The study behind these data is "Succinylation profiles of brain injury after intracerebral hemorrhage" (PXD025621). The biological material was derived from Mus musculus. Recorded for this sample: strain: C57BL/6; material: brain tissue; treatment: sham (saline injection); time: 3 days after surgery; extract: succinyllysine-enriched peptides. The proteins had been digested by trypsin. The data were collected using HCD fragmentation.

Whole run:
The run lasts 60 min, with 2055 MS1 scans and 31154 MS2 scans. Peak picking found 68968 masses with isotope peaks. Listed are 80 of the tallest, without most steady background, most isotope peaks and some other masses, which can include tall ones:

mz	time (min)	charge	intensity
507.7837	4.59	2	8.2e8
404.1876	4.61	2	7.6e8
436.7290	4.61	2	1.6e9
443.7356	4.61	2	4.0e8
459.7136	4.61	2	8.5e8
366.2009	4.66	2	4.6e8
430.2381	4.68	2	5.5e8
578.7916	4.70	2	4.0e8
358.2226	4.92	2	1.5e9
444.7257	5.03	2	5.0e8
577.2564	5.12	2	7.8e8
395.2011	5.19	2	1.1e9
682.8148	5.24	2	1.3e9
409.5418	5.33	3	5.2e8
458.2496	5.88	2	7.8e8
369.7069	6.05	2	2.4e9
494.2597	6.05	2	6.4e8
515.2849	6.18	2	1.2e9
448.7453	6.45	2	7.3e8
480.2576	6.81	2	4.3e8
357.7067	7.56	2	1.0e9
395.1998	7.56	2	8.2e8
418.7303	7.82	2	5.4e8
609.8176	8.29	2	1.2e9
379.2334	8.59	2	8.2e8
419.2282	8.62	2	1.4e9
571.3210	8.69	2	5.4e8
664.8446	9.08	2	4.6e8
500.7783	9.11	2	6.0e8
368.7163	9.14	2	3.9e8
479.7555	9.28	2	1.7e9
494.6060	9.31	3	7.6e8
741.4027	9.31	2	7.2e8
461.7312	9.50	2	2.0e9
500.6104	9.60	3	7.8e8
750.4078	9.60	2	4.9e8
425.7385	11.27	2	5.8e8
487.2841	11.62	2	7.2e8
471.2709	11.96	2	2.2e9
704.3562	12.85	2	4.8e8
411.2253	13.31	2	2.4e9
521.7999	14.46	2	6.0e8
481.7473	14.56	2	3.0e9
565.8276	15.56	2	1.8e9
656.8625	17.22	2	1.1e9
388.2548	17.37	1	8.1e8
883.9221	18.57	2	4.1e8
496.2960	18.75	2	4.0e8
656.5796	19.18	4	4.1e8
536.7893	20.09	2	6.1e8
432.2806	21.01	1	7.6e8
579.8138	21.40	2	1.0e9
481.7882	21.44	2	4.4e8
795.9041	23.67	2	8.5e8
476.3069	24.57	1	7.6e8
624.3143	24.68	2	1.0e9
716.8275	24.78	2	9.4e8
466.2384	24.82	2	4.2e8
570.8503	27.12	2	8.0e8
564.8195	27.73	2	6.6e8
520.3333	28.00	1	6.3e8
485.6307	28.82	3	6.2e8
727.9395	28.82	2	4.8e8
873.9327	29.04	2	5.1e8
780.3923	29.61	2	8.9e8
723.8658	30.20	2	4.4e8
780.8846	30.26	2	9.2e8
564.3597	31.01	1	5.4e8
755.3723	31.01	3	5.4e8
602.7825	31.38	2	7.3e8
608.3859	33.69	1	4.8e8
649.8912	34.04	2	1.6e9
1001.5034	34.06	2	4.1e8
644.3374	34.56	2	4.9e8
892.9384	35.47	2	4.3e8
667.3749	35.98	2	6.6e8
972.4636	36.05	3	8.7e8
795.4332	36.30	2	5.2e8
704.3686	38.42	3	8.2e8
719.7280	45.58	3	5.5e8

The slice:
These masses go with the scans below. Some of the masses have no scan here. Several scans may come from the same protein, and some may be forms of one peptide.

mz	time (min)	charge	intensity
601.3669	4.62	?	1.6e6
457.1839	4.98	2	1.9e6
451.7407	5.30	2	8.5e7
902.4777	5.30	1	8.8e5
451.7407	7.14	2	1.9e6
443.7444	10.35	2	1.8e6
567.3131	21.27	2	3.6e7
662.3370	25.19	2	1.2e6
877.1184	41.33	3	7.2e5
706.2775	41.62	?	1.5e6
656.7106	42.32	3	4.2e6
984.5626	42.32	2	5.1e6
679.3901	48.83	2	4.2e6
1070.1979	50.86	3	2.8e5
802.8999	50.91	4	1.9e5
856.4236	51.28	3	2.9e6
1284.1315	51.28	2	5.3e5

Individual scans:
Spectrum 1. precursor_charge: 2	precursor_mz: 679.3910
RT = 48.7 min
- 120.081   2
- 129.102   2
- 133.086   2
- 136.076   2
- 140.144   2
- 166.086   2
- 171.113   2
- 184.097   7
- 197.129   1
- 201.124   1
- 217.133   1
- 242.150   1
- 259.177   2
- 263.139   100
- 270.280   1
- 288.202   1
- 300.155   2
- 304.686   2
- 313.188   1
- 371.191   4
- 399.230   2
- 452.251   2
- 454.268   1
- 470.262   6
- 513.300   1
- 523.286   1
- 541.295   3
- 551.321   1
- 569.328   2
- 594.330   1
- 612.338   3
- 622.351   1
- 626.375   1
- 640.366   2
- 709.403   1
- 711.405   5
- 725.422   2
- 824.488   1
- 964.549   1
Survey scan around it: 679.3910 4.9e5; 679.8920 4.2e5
Peak assignments: 166.086 (y1+ +F), 263.139 (y2+ +P), 594.330 (y11++), 171.113 (b2+ +VA), 242.150 (b3+ +A), 470.262 (b4+ +K(succ)), 569.328 (b5+ +V), 640.366 (b6+ +A), 711.405 (b7+ +A), 824.488 (b8+ +L), 452.251 (b4-H2O+), 551.321 (b5-H2O+), 622.351 (b6-H2O+), 454.268 (b9-H2O++), 964.549 (b10-H2O+), 300.155 (internal AK(succ)), 371.191 (internal AAK(succ)), 120.081 (immonium F)
Proposed sequence: VAAK(succ)VAALTGLPF, probability 0.90

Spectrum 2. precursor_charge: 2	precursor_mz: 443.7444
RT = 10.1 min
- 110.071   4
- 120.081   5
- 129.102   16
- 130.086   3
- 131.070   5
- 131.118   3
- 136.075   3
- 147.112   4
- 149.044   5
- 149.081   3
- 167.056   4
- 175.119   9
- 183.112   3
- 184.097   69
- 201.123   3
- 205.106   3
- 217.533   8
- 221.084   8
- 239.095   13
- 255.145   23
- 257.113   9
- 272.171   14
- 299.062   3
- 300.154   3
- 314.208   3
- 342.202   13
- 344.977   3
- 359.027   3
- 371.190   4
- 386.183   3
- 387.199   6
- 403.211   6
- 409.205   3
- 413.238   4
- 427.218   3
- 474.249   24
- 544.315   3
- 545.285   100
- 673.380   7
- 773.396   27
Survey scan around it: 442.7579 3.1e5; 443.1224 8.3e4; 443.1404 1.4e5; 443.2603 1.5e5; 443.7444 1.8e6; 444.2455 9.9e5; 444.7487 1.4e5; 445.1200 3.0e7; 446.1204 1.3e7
Peak assignments: 175.119 (y1+ +R), 272.171 (y2+ +P), 403.211 (y3+ +M), 474.249 (y4+ +A), 545.285 (y5+ +A), 773.396 (y6+ +K(succ)), 387.199 (y6++), 342.202 (b2+ +IK(succ)), 413.238 (b3+ +A), 255.145 (y2-NH3+), 386.183 (y3-NH3+), 314.208 (a2+), 300.154 (internal K(succ)A), 371.190 (internal K(succ)AA)
Proposed sequence: IK(succ)AAMPR, probability 0.99

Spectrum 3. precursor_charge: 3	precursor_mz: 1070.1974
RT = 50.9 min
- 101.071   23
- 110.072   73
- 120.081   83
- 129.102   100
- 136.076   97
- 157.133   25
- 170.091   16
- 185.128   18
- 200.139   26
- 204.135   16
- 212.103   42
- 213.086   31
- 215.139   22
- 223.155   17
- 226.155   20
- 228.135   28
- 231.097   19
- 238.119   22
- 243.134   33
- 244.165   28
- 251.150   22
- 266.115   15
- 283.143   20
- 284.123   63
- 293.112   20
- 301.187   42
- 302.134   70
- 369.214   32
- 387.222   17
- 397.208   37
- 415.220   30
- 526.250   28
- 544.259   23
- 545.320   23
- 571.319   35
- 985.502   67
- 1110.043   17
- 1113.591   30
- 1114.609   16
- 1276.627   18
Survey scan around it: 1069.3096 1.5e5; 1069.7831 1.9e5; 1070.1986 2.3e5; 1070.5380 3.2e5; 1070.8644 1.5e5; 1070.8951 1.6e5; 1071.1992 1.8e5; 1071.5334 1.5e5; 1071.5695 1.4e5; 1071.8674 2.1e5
Peak assignments: 244.165 (y2+ +PK), 301.187 (y3+ +G), 545.320 (y5+ +ML), 985.502 (y8+ +PK(succ)D), 1113.591 (y9+ +K), 1110.043 (y18++), 1276.627 (y21++ +GYL), 231.097 (b2+ +ET), 302.134 (b3+ +A), 415.220 (b4+ +I), 544.259 (b5+ +E), 129.102 (y1-H2O+), 226.155 (y2-H2O+), 213.086 (b2-H2O+), 284.123 (b3-H2O+), 397.208 (b4-H2O+), 526.250 (b5-H2O+), 387.222 (a4+), 157.133 (internal AI-CO), 185.128 (internal AI), 215.139 (internal LT), 243.134 (internal IE), 101.071 (immonium Q), 120.081 (immonium F), 136.076 (immonium Y)
Proposed sequence: ETAIELGYLTAEQFDEWVKPK(succ)DMLGPK, probability 0.90

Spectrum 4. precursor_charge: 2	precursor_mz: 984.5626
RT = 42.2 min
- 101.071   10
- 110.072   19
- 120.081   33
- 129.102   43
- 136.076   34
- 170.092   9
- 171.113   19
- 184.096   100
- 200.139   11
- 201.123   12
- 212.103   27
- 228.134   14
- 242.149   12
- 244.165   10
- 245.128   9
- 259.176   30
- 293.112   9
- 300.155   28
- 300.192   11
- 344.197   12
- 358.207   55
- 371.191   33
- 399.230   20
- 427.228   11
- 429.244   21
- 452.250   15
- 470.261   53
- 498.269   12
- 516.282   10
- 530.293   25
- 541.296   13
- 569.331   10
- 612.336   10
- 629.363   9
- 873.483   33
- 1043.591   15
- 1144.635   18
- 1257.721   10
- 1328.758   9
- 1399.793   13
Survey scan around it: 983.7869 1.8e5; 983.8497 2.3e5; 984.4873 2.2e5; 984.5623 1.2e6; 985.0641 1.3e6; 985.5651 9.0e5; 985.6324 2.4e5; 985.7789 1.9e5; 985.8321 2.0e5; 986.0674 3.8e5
Relative to scan 1, this peptide measures about 610.34 Da heavier. The peaks in common include that scan's b2+, b3+, b4+ and b5+. Shifted by that mass: that scan's y2+ to 873.483 (y8+ here).
Peak assignments: 358.207 (y3+ +PNK), 429.244 (y4+ +A), 530.293 (y5+ +T), 629.363 (y6+ +V), 873.483 (y8+ +PF), 1043.591 (y10+ +GL), 1144.635 (y11+ +T), 1257.721 (y12+ +L), 1328.758 (y13+ +A), 1399.793 (y14+ +A), 171.113 (b2+ +VA), 242.149 (b3+ +A), 470.261 (b4+ +K(succ)), 569.331 (b5+ +V), 129.102 (y1-H2O+), 612.336 (y6-NH3+), 452.250 (b4-H2O+), 201.123 (internal VT), 212.103 (internal PN), 245.128 (internal PF), 300.155 (internal AK(succ)), 344.197 (internal PFV), 371.191 (internal AAK(succ)), 516.282 (internal PFVTA), 120.081 (immonium F)
Proposed sequence: VAAK(succ)VAALTGLPFVTAPNK, probability 0.99

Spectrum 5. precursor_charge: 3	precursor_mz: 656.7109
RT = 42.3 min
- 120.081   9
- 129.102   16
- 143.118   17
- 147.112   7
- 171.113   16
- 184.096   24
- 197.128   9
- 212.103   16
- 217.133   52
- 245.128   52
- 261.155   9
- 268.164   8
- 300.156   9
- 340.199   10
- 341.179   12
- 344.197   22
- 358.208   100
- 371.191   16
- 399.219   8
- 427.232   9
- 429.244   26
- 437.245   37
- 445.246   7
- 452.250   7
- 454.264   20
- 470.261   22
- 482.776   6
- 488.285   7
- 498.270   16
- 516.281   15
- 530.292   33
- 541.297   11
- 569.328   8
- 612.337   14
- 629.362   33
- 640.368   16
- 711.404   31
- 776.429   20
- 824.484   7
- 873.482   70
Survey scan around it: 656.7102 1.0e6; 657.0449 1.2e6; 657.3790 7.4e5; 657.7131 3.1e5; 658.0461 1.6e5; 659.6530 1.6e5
The same neutral mass as scan 4, at another charge and at about the same time. Shared peaks include that scan's b2+, b4+, b5+, y3+, y4+, y5+, y6+ and y8+.
Peak assignments: 147.112 (y1+ +K), 261.155 (y2+ +N), 358.208 (y3+ +P), 429.244 (y4+ +A), 530.292 (y5+ +T), 629.362 (y6+ +V), 776.429 (y7+ +F), 873.482 (y8+ +P), 437.245 (y8++), 171.113 (b2+ +VA), 470.261 (b4+ +AK(succ)), 569.328 (b5+ +V), 640.368 (b6+ +A), 711.404 (b7+ +A), 824.484 (b8+ +L), 129.102 (y1-H2O+), 340.199 (y3-H2O+), 341.179 (y3-NH3+), 612.337 (y6-NH3+), 452.250 (b4-H2O+), 454.264 (b9-H2O++), 482.776 (b10-H2O++), 143.118 (a2+), 212.103 (internal PN), 217.133 (internal PF-CO), 245.128 (internal PF), 268.164 (internal GLP), 300.156 (internal AK(succ)), 344.197 (internal PFV), 371.191 (internal AAK(succ)), 445.246 (internal PFVT), 516.281 (internal PFVTA), 120.081 (immonium F)
Proposed sequence: VAAK(succ)VAALTGLPFVTAPNK, probability 0.99

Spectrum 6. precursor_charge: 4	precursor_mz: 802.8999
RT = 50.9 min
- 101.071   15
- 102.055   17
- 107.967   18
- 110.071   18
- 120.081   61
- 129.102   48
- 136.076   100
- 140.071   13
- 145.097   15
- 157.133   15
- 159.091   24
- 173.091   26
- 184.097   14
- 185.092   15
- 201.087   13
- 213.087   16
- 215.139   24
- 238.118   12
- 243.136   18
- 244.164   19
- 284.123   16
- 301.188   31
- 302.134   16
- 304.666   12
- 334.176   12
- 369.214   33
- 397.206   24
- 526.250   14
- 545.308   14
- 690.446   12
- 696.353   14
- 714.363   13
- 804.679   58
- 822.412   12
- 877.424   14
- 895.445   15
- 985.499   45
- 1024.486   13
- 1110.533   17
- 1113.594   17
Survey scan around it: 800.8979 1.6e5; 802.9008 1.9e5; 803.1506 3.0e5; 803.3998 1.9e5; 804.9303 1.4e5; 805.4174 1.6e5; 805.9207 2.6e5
The same neutral mass as scan 3, at another charge and at about the same time. Recurring here: that scan's b3+, y2+, y3+, y5+, y8+ and y9+.
Peak assignments: 244.164 (y2+ +PK), 301.188 (y3+ +G), 545.308 (y5+ +ML), 985.499 (y8+ +PK(succ)D), 1113.594 (y9+ +K), 895.445 (y14++), 302.134 (b3+ +ETA), 714.363 (b7+), 877.424 (b8+ +Y), 129.102 (y1-H2O+), 213.087 (b2-H2O+), 284.123 (b3-H2O+), 397.206 (b4-H2O+), 526.250 (b5-H2O+), 696.353 (b7-H2O+), 102.055 (a1+), 145.097 (internal TA-CO), 173.091 (internal TA), 201.087 (internal AE), 215.139 (internal LT), 334.176 (internal LGY), 101.071 (immonium Q), 120.081 (immonium F), 136.076 (immonium Y), 159.091 (immonium W)
Proposed sequence: ETAIELGYLTAEQFDEWVKPK(succ)DMLGPK, probability 0.90

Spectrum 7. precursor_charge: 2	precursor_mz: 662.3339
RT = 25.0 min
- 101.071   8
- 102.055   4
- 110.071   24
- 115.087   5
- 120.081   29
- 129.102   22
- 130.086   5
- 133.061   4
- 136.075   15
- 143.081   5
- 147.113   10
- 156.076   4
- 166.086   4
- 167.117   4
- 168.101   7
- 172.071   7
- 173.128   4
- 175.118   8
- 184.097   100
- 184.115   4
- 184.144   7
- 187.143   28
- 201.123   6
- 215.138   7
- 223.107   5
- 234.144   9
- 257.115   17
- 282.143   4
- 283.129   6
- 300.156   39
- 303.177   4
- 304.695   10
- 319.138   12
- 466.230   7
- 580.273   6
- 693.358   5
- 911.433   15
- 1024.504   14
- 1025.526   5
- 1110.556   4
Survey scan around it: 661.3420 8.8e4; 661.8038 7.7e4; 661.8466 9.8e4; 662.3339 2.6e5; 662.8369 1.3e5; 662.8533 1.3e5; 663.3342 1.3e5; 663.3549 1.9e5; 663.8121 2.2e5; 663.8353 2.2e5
Peak assignments: 147.113 (y1+ +K), 234.144 (y2+ +S), 466.230 (y4+ +TM), 580.273 (y5+ +N), 693.358 (y6+ +I), 911.433 (y8+ +SM), 1024.504 (y9+ +L), 300.156 (b2+ +AK(succ)), 129.102 (y1-H2O+), 130.086 (y1-NH3+), 282.143 (b2-H2O+), 283.129 (b2-NH3+)
Proposed sequence: AK(succ)LSMINTMSK, probability 0.99

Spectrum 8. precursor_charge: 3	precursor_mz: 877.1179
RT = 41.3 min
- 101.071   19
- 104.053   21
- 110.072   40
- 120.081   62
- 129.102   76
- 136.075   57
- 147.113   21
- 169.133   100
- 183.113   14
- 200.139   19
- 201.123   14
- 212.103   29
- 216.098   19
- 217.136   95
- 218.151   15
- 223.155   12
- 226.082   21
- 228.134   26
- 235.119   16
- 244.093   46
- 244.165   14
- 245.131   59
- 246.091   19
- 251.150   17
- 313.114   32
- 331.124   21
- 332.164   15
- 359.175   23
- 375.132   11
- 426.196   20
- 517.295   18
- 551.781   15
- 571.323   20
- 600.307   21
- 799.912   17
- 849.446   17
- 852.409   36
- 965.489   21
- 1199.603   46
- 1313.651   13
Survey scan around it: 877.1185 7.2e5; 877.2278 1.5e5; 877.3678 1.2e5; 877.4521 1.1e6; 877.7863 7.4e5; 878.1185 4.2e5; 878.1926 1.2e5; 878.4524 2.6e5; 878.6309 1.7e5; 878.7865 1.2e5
Peak assignments: 147.113 (y1+ +K), 218.151 (y2+ +A), 517.295 (y4+ +K(succ)A), 852.409 (y7+ +GYD), 965.489 (y8+ +I), 551.781 (y9++ +H), 1199.603 (y10+ +P), 600.307 (y10++), 1313.651 (y11+ +N), 799.912 (y14++ +TAL), 849.446 (y15++ +V), 245.131 (b2+ +LM), 359.175 (b3+ +N), 129.102 (y1-H2O+), 200.139 (y2-H2O+), 201.123 (y2-NH3+), 217.136 (a2+), 212.103 (internal NP), 216.098 (internal NE-CO), 223.155 (internal HI-CO), 226.082 (internal NE-H2O), 228.134 (internal LN), 235.119 (internal PH), 244.093 (internal NE), 246.091 (internal MN), 251.150 (internal HI), 313.114 (internal NES-H2O), 331.124 (internal NES), 332.164 (internal SLM), 375.132 (internal MNE), 104.053 (immonium M), 110.072 (immonium H), 136.075 (immonium Y)
Proposed sequence: LMNESLMLVTALNPHIGYDK(succ)AAK, probability 0.99

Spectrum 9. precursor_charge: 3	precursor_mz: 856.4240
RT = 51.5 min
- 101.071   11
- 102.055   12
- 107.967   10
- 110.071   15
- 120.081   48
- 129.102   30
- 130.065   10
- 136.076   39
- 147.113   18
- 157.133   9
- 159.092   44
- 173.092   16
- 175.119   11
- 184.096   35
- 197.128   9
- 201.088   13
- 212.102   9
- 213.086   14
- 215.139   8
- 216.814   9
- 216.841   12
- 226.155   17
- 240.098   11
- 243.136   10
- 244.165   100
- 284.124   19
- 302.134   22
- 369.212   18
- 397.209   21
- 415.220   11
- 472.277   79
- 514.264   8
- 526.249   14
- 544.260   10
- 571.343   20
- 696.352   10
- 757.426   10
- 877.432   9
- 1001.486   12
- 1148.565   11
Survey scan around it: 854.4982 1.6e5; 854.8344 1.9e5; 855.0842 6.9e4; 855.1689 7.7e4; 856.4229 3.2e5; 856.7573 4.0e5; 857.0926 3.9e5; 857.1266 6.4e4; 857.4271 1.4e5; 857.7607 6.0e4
Relative to scan 3, this peptide measures about 641.32 Da lighter. The peaks in common include that scan's b3+, b4+, b5+ and y2+. Moved by the same mass: scan 3's y9+ to 472.277 (y3+ here).
Peak assignments: 147.113 (y1+ +K), 244.165 (y2+ +P), 472.277 (y3+ +K(succ)), 571.343 (y4+ +V), 757.426 (y5+ +W), 1001.486 (y7+ +DE), 1148.565 (y8+ +F), 302.134 (b3+ +ETA), 415.220 (b4+ +I), 544.260 (b5+ +E), 877.432 (b8+ +LGY), 129.102 (y1-H2O+), 226.155 (y2-H2O+), 213.086 (b2-H2O+), 284.124 (b3-H2O+), 397.209 (b4-H2O+), 526.249 (b5-H2O+), 696.352 (b7-H2O+), 102.055 (a1+), 173.092 (internal TA), 197.128 (internal LT-H2O), 201.088 (internal AE), 215.139 (internal LT), 243.136 (internal IE), 514.264 (internal WVK(succ)), 101.071 (immonium Q), 120.081 (immonium F), 136.076 (immonium Y), 159.092 (immonium W)
Proposed sequence: ETAIELGYLTAEQFDEWVK(succ)PK, probability 0.99

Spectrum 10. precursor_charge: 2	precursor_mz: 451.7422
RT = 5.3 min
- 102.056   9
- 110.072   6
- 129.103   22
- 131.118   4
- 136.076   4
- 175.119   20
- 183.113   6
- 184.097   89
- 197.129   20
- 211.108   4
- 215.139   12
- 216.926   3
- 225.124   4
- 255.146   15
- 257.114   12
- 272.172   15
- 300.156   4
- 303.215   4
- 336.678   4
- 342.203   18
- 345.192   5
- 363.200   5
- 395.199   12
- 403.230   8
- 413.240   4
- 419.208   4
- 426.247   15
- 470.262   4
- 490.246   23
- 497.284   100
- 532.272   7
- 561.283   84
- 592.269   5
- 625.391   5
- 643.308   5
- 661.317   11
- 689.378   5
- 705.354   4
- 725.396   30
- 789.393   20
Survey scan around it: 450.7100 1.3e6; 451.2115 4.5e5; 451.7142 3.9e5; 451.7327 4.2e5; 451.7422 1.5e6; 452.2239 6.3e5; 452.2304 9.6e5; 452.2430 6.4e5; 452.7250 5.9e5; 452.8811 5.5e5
Relative to scan 2, the neutral mass is about 16.00 Da heavier. Recurring here: scan 2's b2+, b3+, y1+ and y2+. Moved by the same mass, divided by the ion's charge: scan 2's y3+ to 419.208, y4+ to 490.246, y5+ to 561.283, y6+ to 789.393, y6++ to 395.199.
Peak assignments: 175.119 (y1+ +R), 272.172 (y2+ +P), 419.208 (y3+ +M(ox)), 490.246 (y4+ +A), 561.283 (y5+ +A), 789.393 (y6+ +K(succ)), 395.199 (y6++), 342.203 (b2+ +IK(succ)), 413.240 (b3+ +A), 255.146 (y2-NH3+), 426.247 (y4-CH4SO+), 497.284 (y5-CH4SO+), 725.396 (y6-CH4SO+), 363.200 (y6-CH4SO++)
Proposed sequence: IK(succ)AAM(ox)PR, probability 0.99

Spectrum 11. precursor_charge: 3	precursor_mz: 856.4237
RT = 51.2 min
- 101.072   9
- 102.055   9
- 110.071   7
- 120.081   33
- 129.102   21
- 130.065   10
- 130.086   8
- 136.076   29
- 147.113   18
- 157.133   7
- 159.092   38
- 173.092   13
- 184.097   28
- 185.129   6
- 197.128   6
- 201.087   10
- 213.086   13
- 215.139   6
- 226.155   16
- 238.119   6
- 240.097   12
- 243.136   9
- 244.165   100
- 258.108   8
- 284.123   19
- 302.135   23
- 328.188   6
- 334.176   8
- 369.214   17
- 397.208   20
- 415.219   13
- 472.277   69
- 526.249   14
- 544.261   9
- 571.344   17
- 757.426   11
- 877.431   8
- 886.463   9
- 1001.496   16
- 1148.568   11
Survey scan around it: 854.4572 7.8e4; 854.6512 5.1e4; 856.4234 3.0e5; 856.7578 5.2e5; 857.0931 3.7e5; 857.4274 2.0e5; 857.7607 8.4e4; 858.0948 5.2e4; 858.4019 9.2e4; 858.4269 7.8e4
Same precursor as scan 9 and at about the same time. The peaks in common include scan 9's b8+, y1+, y2+, y3+, y4+, y5+, y7+ and y8+.
Peak assignments: 147.113 (y1+ +K), 244.165 (y2+ +P), 472.277 (y3+ +K(succ)), 571.344 (y4+ +V), 757.426 (y5+ +W), 886.463 (y6+ +E), 1001.496 (y7+ +D), 1148.568 (y8+ +F), 302.135 (b3+ +ETA), 415.219 (b4+ +I), 544.261 (b5+ +E), 877.431 (b8+ +LGY), 129.102 (y1-H2O+), 130.086 (y1-NH3+), 226.155 (y2-H2O+), 213.086 (b2-H2O+), 284.123 (b3-H2O+), 397.208 (b4-H2O+), 526.249 (b5-H2O+), 102.055 (a1+), 157.133 (internal AI-CO), 173.092 (internal TA), 185.129 (internal AI), 197.128 (internal LT-H2O), 201.087 (internal AE), 215.139 (internal LT), 240.097 (internal EQ-H2O), 243.136 (internal IE), 258.108 (internal EQ), 328.188 (internal VK(succ)), 334.176 (internal LGY), 101.072 (immonium Q), 120.081 (immonium F), 136.076 (immonium Y), 159.092 (immonium W)
Proposed sequence: ETAIELGYLTAEQFDEWVK(succ)PK, probability 0.99

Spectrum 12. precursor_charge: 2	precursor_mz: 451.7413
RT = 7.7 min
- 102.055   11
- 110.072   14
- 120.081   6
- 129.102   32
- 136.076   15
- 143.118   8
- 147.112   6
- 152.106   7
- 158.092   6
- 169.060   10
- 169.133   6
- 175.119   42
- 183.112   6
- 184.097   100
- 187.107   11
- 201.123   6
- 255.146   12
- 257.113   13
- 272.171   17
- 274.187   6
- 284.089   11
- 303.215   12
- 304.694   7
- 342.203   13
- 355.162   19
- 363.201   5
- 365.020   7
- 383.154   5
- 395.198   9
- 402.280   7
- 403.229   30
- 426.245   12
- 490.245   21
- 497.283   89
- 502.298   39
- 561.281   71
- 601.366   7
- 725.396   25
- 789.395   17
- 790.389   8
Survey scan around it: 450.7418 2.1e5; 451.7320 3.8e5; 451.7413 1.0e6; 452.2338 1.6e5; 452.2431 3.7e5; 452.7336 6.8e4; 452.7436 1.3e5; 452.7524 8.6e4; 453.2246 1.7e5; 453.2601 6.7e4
Same precursor as scan 10, but 2 min later. Recurring here: that scan's b2+, y1+, y2+, y4+, y5+, y6+ and y6++.
Peak assignments: 175.119 (y1+ +R), 272.171 (y2+ +P), 490.245 (y4+ +AM(ox)), 561.281 (y5+ +A), 789.395 (y6+ +K(succ)), 395.198 (y6++), 342.203 (b2+ +IK(succ)), 158.092 (y1-NH3+), 255.146 (y2-NH3+), 426.245 (y4-CH4SO+), 497.283 (y5-CH4SO+), 725.396 (y6-CH4SO+), 363.201 (y6-CH4SO++)
Proposed sequence: IK(succ)AAM(ox)PR, probability 0.99

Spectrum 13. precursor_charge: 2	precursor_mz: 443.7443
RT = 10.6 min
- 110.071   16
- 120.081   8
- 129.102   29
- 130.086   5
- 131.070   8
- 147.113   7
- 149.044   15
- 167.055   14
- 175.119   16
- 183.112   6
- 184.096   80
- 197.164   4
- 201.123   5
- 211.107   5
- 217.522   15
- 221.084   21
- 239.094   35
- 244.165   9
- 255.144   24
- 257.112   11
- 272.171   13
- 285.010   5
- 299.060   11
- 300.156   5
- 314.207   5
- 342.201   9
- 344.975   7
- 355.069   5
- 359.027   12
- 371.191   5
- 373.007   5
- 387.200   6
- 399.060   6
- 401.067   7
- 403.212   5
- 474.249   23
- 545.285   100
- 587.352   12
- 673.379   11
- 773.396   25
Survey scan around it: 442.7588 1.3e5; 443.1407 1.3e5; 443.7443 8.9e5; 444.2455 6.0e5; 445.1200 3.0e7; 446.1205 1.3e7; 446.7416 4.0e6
The same precursor as scan 2. The peaks in common include scan 2's b2+, y1+, y2+, y3+, y4+, y5+, y6+ and y6++.
Peak assignments: 175.119 (y1+ +R), 272.171 (y2+ +P), 403.212 (y3+ +M), 474.249 (y4+ +A), 545.285 (y5+ +A), 773.396 (y6+ +K(succ)), 387.200 (y6++), 342.201 (b2+ +IK(succ)), 255.144 (y2-NH3+), 314.207 (a2+), 371.191 (internal K(succ)AA)
Proposed sequence: IK(succ)AAMPR, probability 0.99

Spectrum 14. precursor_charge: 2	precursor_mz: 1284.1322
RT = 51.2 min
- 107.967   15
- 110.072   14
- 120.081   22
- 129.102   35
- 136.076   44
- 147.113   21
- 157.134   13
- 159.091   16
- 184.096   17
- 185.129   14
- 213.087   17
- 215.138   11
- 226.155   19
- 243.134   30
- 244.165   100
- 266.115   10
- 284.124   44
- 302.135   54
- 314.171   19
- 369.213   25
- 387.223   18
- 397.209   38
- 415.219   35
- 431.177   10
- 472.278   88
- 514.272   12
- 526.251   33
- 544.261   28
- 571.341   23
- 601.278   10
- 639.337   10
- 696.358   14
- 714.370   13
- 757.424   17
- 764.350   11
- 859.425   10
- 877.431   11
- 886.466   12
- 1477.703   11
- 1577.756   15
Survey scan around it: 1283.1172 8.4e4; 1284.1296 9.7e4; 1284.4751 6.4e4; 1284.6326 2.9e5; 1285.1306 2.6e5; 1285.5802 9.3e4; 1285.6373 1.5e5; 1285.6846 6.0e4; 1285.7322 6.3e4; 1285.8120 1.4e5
Same neutral mass as scan 9, at another charge and at about the same time. Shared peaks include scan 9's b4+, b5+, b8+, y1+, y2+, y3+, y4+ and y5+.
Peak assignments: 147.113 (y1+ +K), 244.165 (y2+ +P), 472.278 (y3+ +K(succ)), 571.341 (y4+ +V), 757.424 (y5+ +W), 886.466 (y6+ +E), 1577.756 (y12+), 302.135 (b3+ +ETA), 415.219 (b4+ +I), 544.261 (b5+ +E), 714.370 (b7+ +LG), 877.431 (b8+ +Y), 129.102 (y1-H2O+), 226.155 (y2-H2O+), 213.087 (b2-H2O+), 284.124 (b3-H2O+), 397.209 (b4-H2O+), 526.251 (b5-H2O+), 639.337 (b6-H2O+), 696.358 (b7-H2O+), 859.425 (b8-H2O+), 387.223 (a4+), 157.134 (internal AI-CO), 185.129 (internal AI), 215.138 (internal LT), 243.134 (internal IE), 314.171 (internal AIE), 120.081 (immonium F), 136.076 (immonium Y), 159.091 (immonium W)
Proposed sequence: ETAIELGYLTAEQFDEWVK(succ)PK, probability 0.99

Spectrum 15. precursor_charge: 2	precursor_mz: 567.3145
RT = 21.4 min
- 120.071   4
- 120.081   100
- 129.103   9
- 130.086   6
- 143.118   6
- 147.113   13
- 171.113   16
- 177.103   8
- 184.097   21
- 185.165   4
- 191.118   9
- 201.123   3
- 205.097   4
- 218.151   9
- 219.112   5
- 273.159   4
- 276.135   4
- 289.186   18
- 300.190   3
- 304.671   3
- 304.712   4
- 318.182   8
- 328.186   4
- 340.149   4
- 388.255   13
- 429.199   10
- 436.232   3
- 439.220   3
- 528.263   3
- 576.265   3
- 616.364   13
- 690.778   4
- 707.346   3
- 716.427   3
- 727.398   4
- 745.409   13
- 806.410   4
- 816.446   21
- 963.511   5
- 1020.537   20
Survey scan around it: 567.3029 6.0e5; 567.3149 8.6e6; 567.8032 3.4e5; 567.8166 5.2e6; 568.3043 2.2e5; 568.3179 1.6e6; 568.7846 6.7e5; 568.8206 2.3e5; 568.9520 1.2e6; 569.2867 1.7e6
Peak assignments: 147.113 (y1+ +K), 218.151 (y2+ +A), 289.186 (y3+ +A), 388.255 (y4+ +V), 616.364 (y5+ +K(succ)), 745.409 (y6+ +E), 816.446 (y7+ +A), 963.511 (y8+ +F), 1020.537 (y9+ +G), 171.113 (b2+ +IG), 318.182 (b3+ +F), 129.103 (y1-H2O+), 130.086 (y1-NH3+), 201.123 (y2-NH3+), 727.398 (y6-H2O+), 143.118 (a2+), 177.103 (internal GF-CO), 191.118 (internal FA-CO), 205.097 (internal GF), 219.112 (internal FA), 276.135 (internal GFA), 300.190 (internal K(succ)V-CO), 328.186 (internal K(succ)V), 429.199 (internal AEK(succ)), 528.263 (internal AEK(succ)V), 576.265 (internal FAEK(succ)), 120.081 (immonium F)
Proposed sequence: IGFAEK(succ)VAAK, probability 0.99

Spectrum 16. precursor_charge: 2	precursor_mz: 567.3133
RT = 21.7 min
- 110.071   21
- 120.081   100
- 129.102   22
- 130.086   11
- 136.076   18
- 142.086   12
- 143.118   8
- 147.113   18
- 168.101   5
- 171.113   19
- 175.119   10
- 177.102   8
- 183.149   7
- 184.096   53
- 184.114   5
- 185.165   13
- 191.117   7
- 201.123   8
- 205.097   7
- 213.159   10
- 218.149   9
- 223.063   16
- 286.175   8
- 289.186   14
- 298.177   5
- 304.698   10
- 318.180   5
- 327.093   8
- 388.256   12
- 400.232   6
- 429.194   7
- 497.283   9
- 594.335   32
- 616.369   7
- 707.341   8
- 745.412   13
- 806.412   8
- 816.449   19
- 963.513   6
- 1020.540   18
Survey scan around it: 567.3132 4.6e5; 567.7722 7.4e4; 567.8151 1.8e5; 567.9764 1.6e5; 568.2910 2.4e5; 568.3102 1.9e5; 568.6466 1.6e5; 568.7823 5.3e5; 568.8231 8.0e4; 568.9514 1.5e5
Same precursor as scan 15 and at about the same time. Recurring here: that scan's y2+, y3+, y4+, y5+, y6+, y7+, y8+ and y9+.
Peak assignments: 147.113 (y1+ +K), 218.149 (y2+ +A), 289.186 (y3+ +A), 388.256 (y4+ +V), 616.369 (y5+ +K(succ)), 745.412 (y6+ +E), 816.449 (y7+ +A), 963.513 (y8+ +F), 1020.540 (y9+ +G), 171.113 (b2+ +IG), 318.180 (b3+ +F), 129.102 (y1-H2O+), 130.086 (y1-NH3+), 201.123 (y2-NH3+), 143.118 (a2+), 177.102 (internal GF-CO), 205.097 (internal GF), 429.194 (internal AEK(succ)), 120.081 (immonium F)
Proposed sequence: IGFAEK(succ)VAAK, probability 0.99

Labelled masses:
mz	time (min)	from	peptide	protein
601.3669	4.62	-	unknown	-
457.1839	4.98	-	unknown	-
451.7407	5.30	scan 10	IK(succ)AAM(ox)PR	Fh
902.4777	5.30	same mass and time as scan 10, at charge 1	IK(succ)AAM(ox)PR	Fh
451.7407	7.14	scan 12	IK(succ)AAM(ox)PR	Fh
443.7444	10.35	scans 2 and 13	IK(succ)AAMPR	Fh
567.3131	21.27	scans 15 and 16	IGFAEK(succ)VAAK	Fh
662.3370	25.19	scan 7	AK(succ)LSMINTMSK	Sh3gl2
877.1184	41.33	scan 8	LMNESLMLVTALNPHIGYDK(succ)AAK	Fh
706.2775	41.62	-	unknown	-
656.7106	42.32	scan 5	VAAK(succ)VAALTGLPFVTAPNK	Fh
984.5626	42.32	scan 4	VAAK(succ)VAALTGLPFVTAPNK	Fh
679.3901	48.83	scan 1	VAAK(succ)VAALTGLPF	Fh
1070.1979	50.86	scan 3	ETAIELGYLTAEQFDEWVKPK(succ)DMLGPK	Fh
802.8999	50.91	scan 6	ETAIELGYLTAEQFDEWVKPK(succ)DMLGPK	Fh
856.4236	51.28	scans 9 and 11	ETAIELGYLTAEQFDEWVK(succ)PK	Fh
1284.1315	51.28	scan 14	ETAIELGYLTAEQFDEWVK(succ)PK	Fh

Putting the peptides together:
- Scans 1, 2, 3, 4, 5, 6, 8, 9, 10, 11, 12, 13, 14, 15 and 16: 7 peptides of Fumarate hydratase, mitochondrial (Fh, P97807). These scans cover residues 259-265, 284-308, 445-467 and 481-507 of its 507 residues.